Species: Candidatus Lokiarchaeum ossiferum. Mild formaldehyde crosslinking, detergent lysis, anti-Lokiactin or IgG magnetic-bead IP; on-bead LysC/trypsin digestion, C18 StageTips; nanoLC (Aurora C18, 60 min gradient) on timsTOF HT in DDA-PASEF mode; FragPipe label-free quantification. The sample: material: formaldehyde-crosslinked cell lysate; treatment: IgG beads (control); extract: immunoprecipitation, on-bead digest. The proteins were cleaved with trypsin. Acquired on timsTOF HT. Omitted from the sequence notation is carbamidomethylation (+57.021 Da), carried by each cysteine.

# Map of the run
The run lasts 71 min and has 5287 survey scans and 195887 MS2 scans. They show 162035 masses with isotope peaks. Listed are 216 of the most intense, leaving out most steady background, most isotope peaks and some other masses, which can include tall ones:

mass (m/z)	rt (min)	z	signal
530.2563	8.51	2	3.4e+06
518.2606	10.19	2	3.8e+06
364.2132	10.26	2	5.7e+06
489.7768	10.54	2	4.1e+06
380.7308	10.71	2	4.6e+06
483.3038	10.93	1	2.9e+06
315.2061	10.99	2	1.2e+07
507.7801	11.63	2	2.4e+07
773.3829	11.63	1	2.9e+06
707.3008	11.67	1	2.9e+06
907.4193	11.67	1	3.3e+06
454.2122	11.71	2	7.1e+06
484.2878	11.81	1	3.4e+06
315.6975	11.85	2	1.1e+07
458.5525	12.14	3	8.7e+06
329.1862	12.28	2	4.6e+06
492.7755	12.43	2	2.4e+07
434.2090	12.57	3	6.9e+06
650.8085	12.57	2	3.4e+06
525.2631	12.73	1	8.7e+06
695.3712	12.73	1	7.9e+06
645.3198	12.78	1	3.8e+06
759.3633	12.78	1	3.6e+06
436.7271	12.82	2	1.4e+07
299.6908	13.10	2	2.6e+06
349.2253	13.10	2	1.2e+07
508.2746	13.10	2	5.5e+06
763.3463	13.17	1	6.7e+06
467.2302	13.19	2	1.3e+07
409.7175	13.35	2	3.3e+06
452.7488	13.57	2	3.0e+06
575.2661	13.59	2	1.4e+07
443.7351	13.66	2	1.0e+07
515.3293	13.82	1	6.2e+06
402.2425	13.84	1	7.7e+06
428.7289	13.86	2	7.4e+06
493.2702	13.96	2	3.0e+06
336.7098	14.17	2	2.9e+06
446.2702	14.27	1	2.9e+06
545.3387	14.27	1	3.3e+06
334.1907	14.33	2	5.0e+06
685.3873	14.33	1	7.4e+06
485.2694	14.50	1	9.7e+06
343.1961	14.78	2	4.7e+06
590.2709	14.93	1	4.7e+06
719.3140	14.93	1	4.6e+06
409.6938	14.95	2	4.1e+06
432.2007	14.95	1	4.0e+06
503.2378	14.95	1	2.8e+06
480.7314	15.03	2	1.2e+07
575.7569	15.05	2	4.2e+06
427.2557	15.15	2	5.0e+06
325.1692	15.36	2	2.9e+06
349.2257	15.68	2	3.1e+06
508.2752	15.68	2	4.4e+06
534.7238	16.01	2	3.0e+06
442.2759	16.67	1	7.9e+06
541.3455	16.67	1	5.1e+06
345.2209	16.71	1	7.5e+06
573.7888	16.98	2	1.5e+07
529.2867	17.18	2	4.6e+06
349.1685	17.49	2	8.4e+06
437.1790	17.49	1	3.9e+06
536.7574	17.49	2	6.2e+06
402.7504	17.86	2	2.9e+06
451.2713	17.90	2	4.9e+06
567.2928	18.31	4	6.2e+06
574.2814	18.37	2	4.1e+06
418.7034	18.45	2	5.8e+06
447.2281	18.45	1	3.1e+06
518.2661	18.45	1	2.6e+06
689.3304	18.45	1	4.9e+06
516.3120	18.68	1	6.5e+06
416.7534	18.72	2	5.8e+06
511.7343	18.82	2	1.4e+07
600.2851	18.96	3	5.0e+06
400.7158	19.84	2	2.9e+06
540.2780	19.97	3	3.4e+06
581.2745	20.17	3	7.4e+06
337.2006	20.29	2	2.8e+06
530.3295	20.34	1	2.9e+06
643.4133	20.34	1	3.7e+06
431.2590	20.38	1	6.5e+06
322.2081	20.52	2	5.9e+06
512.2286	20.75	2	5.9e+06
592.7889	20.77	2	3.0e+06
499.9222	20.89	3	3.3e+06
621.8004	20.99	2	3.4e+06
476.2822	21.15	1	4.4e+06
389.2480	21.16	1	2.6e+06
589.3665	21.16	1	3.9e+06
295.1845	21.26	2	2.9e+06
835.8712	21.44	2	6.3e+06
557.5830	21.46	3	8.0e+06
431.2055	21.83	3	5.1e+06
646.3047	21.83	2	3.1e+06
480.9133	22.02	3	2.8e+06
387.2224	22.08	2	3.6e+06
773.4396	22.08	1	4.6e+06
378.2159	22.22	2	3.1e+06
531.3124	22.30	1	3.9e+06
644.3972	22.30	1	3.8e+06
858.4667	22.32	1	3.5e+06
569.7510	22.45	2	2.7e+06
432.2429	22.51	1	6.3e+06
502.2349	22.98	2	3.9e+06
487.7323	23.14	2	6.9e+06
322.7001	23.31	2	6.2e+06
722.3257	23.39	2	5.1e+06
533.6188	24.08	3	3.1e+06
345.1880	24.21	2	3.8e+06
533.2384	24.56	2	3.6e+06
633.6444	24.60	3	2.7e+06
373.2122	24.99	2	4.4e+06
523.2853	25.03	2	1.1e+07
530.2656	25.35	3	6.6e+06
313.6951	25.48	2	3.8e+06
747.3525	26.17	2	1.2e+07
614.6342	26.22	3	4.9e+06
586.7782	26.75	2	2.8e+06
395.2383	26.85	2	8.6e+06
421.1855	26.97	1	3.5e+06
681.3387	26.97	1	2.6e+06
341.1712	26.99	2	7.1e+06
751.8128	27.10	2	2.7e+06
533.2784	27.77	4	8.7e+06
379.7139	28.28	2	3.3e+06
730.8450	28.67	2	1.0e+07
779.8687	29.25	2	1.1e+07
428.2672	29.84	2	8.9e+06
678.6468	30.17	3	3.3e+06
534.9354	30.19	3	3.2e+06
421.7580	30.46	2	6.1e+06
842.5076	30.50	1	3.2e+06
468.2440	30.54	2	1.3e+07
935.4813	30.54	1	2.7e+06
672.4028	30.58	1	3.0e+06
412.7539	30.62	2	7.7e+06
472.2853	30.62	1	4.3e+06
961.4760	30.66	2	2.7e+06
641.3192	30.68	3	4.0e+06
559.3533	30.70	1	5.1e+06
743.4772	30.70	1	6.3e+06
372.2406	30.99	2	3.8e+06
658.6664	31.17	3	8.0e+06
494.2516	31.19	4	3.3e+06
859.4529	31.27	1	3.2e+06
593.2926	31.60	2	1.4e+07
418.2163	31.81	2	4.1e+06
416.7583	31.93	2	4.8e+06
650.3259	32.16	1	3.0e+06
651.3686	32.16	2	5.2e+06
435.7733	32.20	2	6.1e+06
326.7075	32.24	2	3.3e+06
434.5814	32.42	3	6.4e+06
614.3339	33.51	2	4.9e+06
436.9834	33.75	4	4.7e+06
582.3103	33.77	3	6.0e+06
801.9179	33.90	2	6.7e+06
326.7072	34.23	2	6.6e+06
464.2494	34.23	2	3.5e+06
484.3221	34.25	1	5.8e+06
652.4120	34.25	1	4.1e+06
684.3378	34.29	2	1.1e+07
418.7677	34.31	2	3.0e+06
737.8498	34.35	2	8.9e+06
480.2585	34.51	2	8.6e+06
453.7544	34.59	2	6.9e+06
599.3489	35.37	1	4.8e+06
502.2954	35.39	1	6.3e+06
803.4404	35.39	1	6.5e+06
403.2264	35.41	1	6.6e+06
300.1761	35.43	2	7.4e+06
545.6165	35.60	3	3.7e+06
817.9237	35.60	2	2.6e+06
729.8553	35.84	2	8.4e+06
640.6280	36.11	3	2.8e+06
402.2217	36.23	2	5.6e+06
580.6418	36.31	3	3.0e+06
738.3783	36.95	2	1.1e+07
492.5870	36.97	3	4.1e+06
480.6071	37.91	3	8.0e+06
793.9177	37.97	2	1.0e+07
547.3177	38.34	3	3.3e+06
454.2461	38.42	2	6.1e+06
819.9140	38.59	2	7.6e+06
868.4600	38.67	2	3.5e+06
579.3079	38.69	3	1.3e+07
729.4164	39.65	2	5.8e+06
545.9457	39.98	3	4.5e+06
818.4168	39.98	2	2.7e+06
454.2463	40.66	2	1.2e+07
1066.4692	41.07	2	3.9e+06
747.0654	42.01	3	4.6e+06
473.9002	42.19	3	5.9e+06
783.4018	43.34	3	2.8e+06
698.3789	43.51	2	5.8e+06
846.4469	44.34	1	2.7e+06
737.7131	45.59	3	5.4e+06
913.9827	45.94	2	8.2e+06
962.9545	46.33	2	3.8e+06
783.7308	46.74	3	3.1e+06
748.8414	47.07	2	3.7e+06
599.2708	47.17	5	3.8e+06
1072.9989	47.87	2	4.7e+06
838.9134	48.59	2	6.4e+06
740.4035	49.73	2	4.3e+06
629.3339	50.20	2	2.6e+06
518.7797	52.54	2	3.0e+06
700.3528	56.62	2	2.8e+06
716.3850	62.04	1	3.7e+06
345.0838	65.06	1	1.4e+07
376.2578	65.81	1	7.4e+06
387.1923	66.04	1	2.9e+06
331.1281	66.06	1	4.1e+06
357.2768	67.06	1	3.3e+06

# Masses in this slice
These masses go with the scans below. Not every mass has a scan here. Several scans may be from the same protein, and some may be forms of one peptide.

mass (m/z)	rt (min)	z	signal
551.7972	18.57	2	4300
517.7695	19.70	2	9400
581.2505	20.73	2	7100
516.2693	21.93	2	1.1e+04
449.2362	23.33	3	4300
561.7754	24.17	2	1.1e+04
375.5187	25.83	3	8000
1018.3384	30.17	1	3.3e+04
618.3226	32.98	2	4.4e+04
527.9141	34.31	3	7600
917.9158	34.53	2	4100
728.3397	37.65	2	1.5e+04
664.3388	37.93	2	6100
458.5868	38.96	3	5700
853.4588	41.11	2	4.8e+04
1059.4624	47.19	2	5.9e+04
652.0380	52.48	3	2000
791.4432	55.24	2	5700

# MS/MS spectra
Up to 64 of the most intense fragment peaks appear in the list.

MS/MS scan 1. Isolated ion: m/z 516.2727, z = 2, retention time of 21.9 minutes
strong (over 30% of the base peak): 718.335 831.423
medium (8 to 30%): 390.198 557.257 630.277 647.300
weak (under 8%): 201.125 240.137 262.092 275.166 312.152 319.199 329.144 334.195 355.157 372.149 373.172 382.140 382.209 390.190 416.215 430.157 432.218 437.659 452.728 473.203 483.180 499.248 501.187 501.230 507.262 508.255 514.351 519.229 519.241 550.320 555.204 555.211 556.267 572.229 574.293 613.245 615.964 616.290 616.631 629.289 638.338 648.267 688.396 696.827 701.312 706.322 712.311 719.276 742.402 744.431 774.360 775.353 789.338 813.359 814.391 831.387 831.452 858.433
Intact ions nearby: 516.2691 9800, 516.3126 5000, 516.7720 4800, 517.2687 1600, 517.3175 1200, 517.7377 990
Likeliest peptide: SLIAQEDQK
Posterior probability: 99%
Source protein: GTP-binding protein (NEF87_003528, A0ABY6HUQ5)
Ions assigned:
201.125: b2
329.144: internal AQE
373.172: y3-NH3
390.198: y3
416.215: y7^2+
501.230: y4-H2O
507.262: parent-H2O^2+
519.241: y4
629.289: y5-H2O
630.277: y5-NH3
647.300: y5
701.312: y6-NH3
718.335: y6
814.391: y7-NH3
831.423: y7

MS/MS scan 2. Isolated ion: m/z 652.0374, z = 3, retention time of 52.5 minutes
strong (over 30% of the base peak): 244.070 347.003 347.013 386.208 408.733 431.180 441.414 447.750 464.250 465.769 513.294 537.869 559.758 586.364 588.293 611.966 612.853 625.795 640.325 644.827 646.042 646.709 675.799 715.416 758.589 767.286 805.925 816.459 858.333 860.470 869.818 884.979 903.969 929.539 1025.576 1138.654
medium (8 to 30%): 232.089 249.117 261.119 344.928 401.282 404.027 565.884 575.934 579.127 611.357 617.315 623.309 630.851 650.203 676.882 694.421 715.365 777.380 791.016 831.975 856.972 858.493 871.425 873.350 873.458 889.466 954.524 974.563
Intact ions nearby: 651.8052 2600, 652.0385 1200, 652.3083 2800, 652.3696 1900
Likeliest peptide: KLPNLQPYAITENALLR
Posterior probability: 99%
Source protein: Carnitine operon protein CaiE (NEF87_002814, A0ABY6HVQ0)
Ions assigned:
401.282: y3
408.733: y7^2+
513.294: b9^2+
586.364: y5
611.357: b11-H2O^2+
630.851: y11^2+
646.042: parent-H2O^3+
694.421: b6
715.416: y6
816.459: y7
856.972: y15^2+
929.539: y8
954.524: b8
1025.576: b9
1138.654: b10

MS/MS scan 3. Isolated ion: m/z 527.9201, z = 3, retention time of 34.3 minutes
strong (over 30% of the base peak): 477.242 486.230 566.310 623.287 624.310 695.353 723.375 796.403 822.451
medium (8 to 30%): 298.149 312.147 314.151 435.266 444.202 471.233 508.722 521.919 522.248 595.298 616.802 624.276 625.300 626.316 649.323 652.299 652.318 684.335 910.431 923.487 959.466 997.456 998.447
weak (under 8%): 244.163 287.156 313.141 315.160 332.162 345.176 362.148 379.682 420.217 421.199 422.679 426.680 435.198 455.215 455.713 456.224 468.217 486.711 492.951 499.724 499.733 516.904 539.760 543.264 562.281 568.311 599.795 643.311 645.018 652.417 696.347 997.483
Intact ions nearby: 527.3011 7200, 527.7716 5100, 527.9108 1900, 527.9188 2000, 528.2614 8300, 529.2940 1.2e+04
Likeliest peptide: ERAEHYTEMFIR
Posterior probability: 99%
Source protein: Carnitine operon protein CaiE (NEF87_002814, A0ABY6HVQ0)
Ions assigned:
312.147: b5^2+
435.198: b7-H2O^2+
435.266: y3
444.202: b7^2+
468.217: b4-H2O
471.233: y7-H2O^2+
486.230: b4
499.724: b8-H2O^2+
508.722: b8^2+
521.919: parent-H2O^3+
522.248: parent-NH3^3+
539.760: y8-H2O^2+
566.310: y4
623.287: b5
695.353: y5
796.403: y6
959.466: y7

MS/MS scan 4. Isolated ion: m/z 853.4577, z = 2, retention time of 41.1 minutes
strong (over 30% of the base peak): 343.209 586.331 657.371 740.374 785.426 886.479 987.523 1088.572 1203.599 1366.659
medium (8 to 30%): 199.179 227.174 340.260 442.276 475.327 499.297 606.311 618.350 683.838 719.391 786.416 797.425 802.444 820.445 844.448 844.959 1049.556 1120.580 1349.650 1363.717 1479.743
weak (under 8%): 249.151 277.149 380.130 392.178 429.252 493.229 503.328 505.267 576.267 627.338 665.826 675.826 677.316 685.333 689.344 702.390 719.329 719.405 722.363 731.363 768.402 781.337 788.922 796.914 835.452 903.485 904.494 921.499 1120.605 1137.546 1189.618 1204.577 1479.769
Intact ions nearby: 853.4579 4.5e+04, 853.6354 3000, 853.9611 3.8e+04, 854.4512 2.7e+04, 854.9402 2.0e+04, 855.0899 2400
Likeliest peptide: unassigned

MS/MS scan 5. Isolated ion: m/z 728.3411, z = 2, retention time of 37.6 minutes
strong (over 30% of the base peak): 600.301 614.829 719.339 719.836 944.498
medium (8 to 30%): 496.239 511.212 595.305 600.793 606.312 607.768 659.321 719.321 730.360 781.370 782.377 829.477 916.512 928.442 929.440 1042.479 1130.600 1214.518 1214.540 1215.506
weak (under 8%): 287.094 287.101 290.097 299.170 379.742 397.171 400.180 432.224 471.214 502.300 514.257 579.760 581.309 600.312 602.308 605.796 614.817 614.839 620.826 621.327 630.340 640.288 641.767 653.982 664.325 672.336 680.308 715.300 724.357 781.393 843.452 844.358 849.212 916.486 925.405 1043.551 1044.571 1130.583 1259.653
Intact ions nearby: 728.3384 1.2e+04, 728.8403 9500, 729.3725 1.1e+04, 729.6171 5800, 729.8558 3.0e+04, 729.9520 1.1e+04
Likeliest peptide: QIGDGGFGEVYEGK
Posterior probability: 99%
Source protein: Serine/threonine-protein kinase PknD (NEF87_002802, A0ABY6HSM2)
Ions assigned:
299.170: b3
397.171: b4-NH3
471.214: b5
496.239: y4
511.212: b6-NH3
595.305: y5
607.768: y12^2+
715.300: b8-NH3
719.339: parent-H2O^2+
719.836: parent-NH3^2+
724.357: y6
781.370: y7
928.442: y8
929.440: y8 isotope
1042.479: y10
1214.540: y12

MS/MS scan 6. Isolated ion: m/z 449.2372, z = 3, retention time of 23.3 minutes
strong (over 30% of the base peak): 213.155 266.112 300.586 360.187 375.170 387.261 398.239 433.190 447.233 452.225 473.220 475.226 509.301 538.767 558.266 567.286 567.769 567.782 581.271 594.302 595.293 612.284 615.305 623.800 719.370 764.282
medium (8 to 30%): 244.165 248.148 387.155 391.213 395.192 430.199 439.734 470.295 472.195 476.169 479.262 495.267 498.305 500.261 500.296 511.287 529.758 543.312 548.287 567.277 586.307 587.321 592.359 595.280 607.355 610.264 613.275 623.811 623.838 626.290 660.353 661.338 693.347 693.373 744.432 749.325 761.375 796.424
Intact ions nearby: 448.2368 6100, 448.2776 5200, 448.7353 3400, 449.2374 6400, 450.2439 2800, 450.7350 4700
Likeliest peptide: VLGLVDHHGNER
Posterior probability: 99%
Source protein: VIT family protein (NEF87_004132, A0ABY6HYA2)
Ions assigned:
375.170: y6^2+
473.220: y8-H2O^2+
475.226: y4
529.758: y9-H2O^2+
538.767: y9^2+
558.266: y10-H2O^2+
567.277: y10^2+
586.307: b11^2+
612.284: y5
615.305: y11-NH3^2+
623.811: y11^2+

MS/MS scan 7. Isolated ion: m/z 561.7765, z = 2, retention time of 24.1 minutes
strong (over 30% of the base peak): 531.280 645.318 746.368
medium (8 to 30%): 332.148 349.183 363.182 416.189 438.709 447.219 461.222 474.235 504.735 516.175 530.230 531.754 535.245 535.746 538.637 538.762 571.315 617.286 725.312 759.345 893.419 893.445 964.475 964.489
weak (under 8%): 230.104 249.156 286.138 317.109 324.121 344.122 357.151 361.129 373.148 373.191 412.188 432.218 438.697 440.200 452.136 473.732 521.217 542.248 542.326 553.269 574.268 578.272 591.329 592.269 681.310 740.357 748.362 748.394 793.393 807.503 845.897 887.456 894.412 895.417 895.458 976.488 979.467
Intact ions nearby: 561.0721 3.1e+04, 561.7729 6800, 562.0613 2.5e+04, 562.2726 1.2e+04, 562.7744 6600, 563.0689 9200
Likeliest peptide: SAAFTNPAESK
Posterior probability: 99%
Source protein: Serine/threonine-protein kinase PknD (NEF87_002802, A0ABY6HSM2)
Ions assigned:
363.182: y3
438.709: y8-NH3^2+
447.219: y8^2+
473.732: y9-H2O^2+
474.235: y9-NH3^2+
531.280: y5
553.269: parent-NH3^2+
574.268: b6-H2O
592.269: b6
645.318: y6
746.368: y7
893.445: y8
964.475: y9

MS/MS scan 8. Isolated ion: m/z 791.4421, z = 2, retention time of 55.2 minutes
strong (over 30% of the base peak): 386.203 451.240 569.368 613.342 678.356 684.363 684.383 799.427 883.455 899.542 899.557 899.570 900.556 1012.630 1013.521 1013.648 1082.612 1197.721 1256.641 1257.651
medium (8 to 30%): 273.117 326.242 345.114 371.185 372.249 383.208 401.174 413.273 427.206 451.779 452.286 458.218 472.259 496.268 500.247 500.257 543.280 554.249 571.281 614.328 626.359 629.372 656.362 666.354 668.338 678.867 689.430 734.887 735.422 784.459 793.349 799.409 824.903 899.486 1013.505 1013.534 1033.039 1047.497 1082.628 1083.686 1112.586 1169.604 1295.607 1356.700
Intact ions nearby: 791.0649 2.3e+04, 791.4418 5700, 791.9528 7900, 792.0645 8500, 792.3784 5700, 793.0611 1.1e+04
Likeliest peptide: LLVSGVDVWLNNPR
Posterior probability: 99%
Source protein: glycogen phosphorylase (NEF87_001504, A0ABY6HNY2)
Ions assigned:
326.242: b3
413.273: b4
452.286: b5-H2O
500.247: internal VDVW
500.257: y4
569.368: b6
613.342: y5
678.356: y12^2+
684.383: b7
734.887: y13^2+
799.427: y6
1013.521: y8
1082.628: b10
1112.586: y9
1169.604: y10
1256.641: y11
1257.651: y11 isotope

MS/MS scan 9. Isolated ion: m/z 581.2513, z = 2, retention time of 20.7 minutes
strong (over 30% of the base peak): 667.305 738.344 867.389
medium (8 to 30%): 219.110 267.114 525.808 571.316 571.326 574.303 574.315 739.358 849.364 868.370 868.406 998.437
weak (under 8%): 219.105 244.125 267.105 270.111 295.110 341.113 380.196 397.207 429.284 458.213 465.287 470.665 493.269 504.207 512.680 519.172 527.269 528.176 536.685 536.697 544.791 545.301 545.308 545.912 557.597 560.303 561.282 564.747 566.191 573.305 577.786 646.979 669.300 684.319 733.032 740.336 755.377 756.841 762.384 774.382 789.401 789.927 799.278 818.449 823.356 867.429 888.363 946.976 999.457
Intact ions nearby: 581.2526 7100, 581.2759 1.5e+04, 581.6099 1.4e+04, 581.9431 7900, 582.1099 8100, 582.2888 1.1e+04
Likeliest peptide: YMEASGTSGMK
Posterior probability: 90%
Source protein: glycogen phosphorylase (NEF87_001504, A0ABY6HNY2)
Ions assigned:
267.114: a2
295.110: b2
667.305: y7
738.344: y8
849.364: y9-H2O
867.389: y9
998.437: y10

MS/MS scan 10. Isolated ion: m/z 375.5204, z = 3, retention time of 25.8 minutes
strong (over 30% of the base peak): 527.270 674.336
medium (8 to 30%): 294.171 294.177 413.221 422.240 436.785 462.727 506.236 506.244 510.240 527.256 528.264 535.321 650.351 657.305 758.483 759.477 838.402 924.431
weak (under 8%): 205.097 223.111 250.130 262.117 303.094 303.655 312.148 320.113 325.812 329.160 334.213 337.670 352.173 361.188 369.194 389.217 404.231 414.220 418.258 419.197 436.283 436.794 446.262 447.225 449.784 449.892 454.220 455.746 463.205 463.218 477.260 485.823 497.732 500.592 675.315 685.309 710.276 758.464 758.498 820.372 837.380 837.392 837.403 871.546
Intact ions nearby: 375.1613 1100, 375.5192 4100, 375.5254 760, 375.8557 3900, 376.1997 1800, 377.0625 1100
Likeliest peptide: LSSYFNTHR
Posterior probability: 99%
Source protein: glycogen phosphorylase (NEF87_001504, A0ABY6HNY2)
Ions assigned:
262.117: internal FN
329.160: y5-NH3^2+
337.670: y5^2+
413.221: y3
419.197: y6^2+
462.727: y7^2+
497.732: y8-NH3^2+
506.236: y8^2+
510.240: y4-NH3
527.270: y4
657.305: y5-NH3
674.336: y5
820.372: y6-NH3
837.403: y6
924.431: y7

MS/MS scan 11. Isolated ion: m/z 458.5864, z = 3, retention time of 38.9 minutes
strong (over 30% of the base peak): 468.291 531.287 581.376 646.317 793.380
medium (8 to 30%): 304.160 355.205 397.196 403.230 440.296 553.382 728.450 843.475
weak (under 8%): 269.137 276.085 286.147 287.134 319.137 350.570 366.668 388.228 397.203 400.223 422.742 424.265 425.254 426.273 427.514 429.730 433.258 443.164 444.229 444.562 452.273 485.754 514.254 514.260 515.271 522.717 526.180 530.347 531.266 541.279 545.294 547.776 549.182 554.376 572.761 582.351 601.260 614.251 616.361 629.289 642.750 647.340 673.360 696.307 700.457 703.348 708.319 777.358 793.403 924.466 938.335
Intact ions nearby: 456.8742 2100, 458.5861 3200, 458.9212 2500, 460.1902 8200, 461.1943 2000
Likeliest peptide: RPTLIFDQVER
Posterior probability: 99%
Source protein: glycogen phosphorylase (NEF87_001504, A0ABY6HNY2)
Ions assigned:
286.147: y2-H2O
287.134: y2-NH3
304.160: y2
355.205: b3
397.196: y6^2+
403.230: y3
440.296: a4
468.291: b4
514.260: y4-NH3
531.287: y4
553.382: a5
581.376: b5
629.289: y5-NH3
646.317: y5
728.450: b6
793.380: y6
843.475: b7

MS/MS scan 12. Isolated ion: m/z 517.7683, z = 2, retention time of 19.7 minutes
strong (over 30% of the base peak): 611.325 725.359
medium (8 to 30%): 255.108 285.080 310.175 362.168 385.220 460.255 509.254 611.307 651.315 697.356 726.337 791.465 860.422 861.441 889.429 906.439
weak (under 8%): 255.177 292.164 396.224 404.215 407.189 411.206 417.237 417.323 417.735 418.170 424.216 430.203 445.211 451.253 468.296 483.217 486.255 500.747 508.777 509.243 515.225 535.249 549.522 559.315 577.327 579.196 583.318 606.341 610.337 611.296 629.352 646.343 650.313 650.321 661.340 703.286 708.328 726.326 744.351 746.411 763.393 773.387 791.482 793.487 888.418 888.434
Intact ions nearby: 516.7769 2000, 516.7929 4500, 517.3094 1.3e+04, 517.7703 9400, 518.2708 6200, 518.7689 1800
Likeliest peptide: DRLPENYK
Posterior probability: 99%
Source protein: glycogen phosphorylase (NEF87_001504, A0ABY6HNY2)
Ions assigned:
255.108: b2-NH3
292.164: y2-H2O
310.175: y2
385.220: b3
407.189: y3-NH3
424.216: y3
451.253: y7-H2O^2+
460.255: y7^2+
509.254: parent-NH3^2+
535.249: y4-H2O
583.318: a5
611.307: b5
650.313: y5
708.328: b6-NH3
725.359: b6
763.393: y6
860.422: a7
888.418: b7

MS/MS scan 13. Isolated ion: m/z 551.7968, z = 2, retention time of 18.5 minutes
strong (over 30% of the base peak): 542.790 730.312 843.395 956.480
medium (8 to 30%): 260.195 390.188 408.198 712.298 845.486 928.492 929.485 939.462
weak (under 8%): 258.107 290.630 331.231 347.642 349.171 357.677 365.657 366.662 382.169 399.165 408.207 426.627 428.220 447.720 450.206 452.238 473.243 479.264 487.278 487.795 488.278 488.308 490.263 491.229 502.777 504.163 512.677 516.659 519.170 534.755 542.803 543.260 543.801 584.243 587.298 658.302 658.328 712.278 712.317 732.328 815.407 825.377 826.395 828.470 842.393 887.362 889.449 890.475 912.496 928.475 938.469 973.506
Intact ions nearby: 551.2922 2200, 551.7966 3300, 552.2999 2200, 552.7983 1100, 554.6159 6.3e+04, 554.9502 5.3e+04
Likeliest peptide: EQSRNDLLK
Posterior probability: 99%
Source protein: Carnitine operon protein CaiE (NEF87_002814, A0ABY6HVQ0)
Ions assigned:
258.107: b2
260.195: y2
365.657: b6^2+
487.278: y8^2+
488.308: y4
542.790: parent-H2O^2+
712.298: b6-H2O
730.312: b6
825.377: b7-H2O
828.470: y7-NH3
843.395: b7
845.486: y7
938.469: b8-H2O
939.462: b8-NH3
956.480: b8

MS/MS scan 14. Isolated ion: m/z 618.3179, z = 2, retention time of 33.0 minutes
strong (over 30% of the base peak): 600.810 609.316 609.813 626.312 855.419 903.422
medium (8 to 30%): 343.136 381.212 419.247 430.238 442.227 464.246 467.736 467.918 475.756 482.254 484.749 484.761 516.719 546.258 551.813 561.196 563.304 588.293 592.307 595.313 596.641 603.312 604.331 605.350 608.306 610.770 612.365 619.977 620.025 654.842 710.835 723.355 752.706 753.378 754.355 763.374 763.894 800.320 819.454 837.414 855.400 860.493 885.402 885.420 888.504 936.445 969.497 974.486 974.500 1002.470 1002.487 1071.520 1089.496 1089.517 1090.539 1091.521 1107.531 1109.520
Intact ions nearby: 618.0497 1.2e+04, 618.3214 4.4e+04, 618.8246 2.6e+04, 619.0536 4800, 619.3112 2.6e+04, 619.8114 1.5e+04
Likeliest peptide: none found

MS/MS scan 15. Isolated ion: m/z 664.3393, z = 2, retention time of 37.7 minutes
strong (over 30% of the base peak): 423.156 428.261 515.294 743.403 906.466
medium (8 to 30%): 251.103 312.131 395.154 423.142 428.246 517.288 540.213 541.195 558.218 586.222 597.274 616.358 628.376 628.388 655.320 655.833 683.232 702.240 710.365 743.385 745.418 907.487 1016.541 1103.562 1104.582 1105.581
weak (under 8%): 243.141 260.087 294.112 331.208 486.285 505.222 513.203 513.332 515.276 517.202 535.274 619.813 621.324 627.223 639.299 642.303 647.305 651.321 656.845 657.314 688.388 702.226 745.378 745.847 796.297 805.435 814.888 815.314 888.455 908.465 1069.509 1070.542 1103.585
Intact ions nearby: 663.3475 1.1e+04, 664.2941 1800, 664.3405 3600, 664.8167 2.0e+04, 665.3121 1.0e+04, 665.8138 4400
Likeliest peptide: SHSWVLLDENK
Posterior probability: 90%
Source protein: glycogen phosphorylase (NEF87_001504, A0ABY6HNY2)
Ions assigned:
312.131: b3
505.222: y4
597.274: b5
655.320: parent-H2O^2+
655.833: parent-NH3^2+
710.365: b6
805.435: b7-H2O
1016.541: y8
1103.562: y9

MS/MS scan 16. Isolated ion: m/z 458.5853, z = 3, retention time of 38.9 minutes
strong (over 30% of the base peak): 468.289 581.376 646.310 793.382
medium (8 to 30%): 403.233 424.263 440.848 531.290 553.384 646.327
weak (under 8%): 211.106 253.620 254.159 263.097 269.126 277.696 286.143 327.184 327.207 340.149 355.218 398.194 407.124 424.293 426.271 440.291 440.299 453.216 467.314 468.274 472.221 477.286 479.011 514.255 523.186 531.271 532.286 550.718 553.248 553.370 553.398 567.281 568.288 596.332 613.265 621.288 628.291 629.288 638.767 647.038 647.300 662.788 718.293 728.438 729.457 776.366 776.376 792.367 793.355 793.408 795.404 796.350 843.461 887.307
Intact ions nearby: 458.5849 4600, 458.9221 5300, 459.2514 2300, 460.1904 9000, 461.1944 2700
Same precursor as scan 11 and at about the same time. Recurring here: that scan's b4, b5, b6, b7, y3, y4, y5 and y6.
Likeliest peptide: RPTLIFDQVER
Posterior probability: 99%
Source protein: glycogen phosphorylase (NEF87_001504, A0ABY6HNY2)
Ions assigned:
254.159: b2
286.143: y2-H2O
327.207: a3
403.233: y3
468.289: b4
514.255: y4-NH3
531.290: y4
581.376: b5
628.291: y5-H2O
629.288: y5-NH3
646.310: y5
728.438: b6
776.366: y6-NH3
793.382: y6
843.461: b7

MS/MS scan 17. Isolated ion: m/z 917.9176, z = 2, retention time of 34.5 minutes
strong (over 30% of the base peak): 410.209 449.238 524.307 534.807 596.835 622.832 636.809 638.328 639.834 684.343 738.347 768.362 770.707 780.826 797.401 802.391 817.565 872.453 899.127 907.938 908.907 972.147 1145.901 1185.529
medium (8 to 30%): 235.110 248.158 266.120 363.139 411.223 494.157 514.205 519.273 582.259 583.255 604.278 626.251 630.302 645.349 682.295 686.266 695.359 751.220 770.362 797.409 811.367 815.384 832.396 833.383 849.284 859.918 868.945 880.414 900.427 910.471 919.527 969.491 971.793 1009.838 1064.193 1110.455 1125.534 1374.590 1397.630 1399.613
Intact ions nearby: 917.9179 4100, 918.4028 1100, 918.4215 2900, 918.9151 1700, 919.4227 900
Likeliest peptide: ATQHPDSWDASDLYTK
Posterior probability: 90%
Source protein: glycogen phosphorylase (NEF87_001504, A0ABY6HNY2)
Ions assigned:
248.158: y2
411.223: y3
524.307: y4
797.401: y7
908.907: parent-H2O^2+
1185.529: y10
1397.630: y12

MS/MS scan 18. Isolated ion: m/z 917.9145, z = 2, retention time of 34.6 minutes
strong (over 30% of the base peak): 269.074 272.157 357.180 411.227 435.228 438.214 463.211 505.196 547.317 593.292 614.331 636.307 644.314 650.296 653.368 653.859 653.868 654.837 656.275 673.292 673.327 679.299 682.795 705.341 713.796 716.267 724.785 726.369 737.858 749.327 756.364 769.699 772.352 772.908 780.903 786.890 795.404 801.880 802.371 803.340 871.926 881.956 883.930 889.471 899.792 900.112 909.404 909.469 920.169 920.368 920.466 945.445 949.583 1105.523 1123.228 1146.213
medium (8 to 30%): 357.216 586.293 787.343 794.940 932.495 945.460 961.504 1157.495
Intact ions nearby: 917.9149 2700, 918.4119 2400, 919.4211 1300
Likeliest peptide: ATQHPDSWDASDLYTK
Posterior probability: 90%
Source protein: glycogen phosphorylase (NEF87_001504, A0ABY6HNY2)
Ions assigned:
411.227: y3
438.214: b4
650.296: b6
656.275: b12^2+
726.369: y6
909.404: parent-NH3^2+

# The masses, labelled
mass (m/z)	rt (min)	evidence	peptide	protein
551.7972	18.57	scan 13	EQSRNDLLK	Carnitine operon protein CaiE (A0ABY6HVQ0)
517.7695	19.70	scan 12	DRLPENYK	glycogen phosphorylase (A0ABY6HNY2)
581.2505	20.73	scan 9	YMEASGTSGMK	glycogen phosphorylase (A0ABY6HNY2)
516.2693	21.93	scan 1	SLIAQEDQK	GTP-binding protein (A0ABY6HUQ5)
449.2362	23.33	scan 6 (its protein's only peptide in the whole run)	VLGLVDHHGNER	VIT family protein (A0ABY6HYA2) (rests on one peptide)
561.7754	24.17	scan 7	SAAFTNPAESK	Serine/threonine-protein kinase PknD (A0ABY6HSM2)
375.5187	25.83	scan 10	LSSYFNTHR	glycogen phosphorylase (A0ABY6HNY2)
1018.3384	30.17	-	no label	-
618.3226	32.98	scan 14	no label	-
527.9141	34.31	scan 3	ERAEHYTEMFIR	Carnitine operon protein CaiE (A0ABY6HVQ0)
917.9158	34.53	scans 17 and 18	ATQHPDSWDASDLYTK	glycogen phosphorylase (A0ABY6HNY2)
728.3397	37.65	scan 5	QIGDGGFGEVYEGK	Serine/threonine-protein kinase PknD (A0ABY6HSM2)
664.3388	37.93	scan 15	SHSWVLLDENK	glycogen phosphorylase (A0ABY6HNY2)
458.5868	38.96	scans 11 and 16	RPTLIFDQVER	glycogen phosphorylase (A0ABY6HNY2)
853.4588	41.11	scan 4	no label	-
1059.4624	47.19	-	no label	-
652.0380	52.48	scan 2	KLPNLQPYAITENALLR	Carnitine operon protein CaiE (A0ABY6HVQ0)
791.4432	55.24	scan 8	LLVSGVDVWLNNPR	glycogen phosphorylase (A0ABY6HNY2)

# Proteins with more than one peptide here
- Scans 2, 3 and 13: 3 peptides of Carnitine operon protein CaiE (NEF87_002814, A0ABY6HVQ0). These scans cover residues 144-152, 155-166 and 170-186 of its 195 residues.
- Scans 5 and 7: 2 peptides of Serine/threonine-protein kinase PknD (NEF87_002802, A0ABY6HSM2). These scans cover residues 25-38 and 53-63 of its 447 residues.
- Scans 8, 9, 10, 11, 12, 15, 16, 17 and 18: 7 peptides of glycogen phosphorylase (NEF87_001504, A0ABY6HNY2). These scans cover residues 228-235, 339-349, 363-373, 432-445, 447-457, 496-511 and 537-545 of its 569 residues.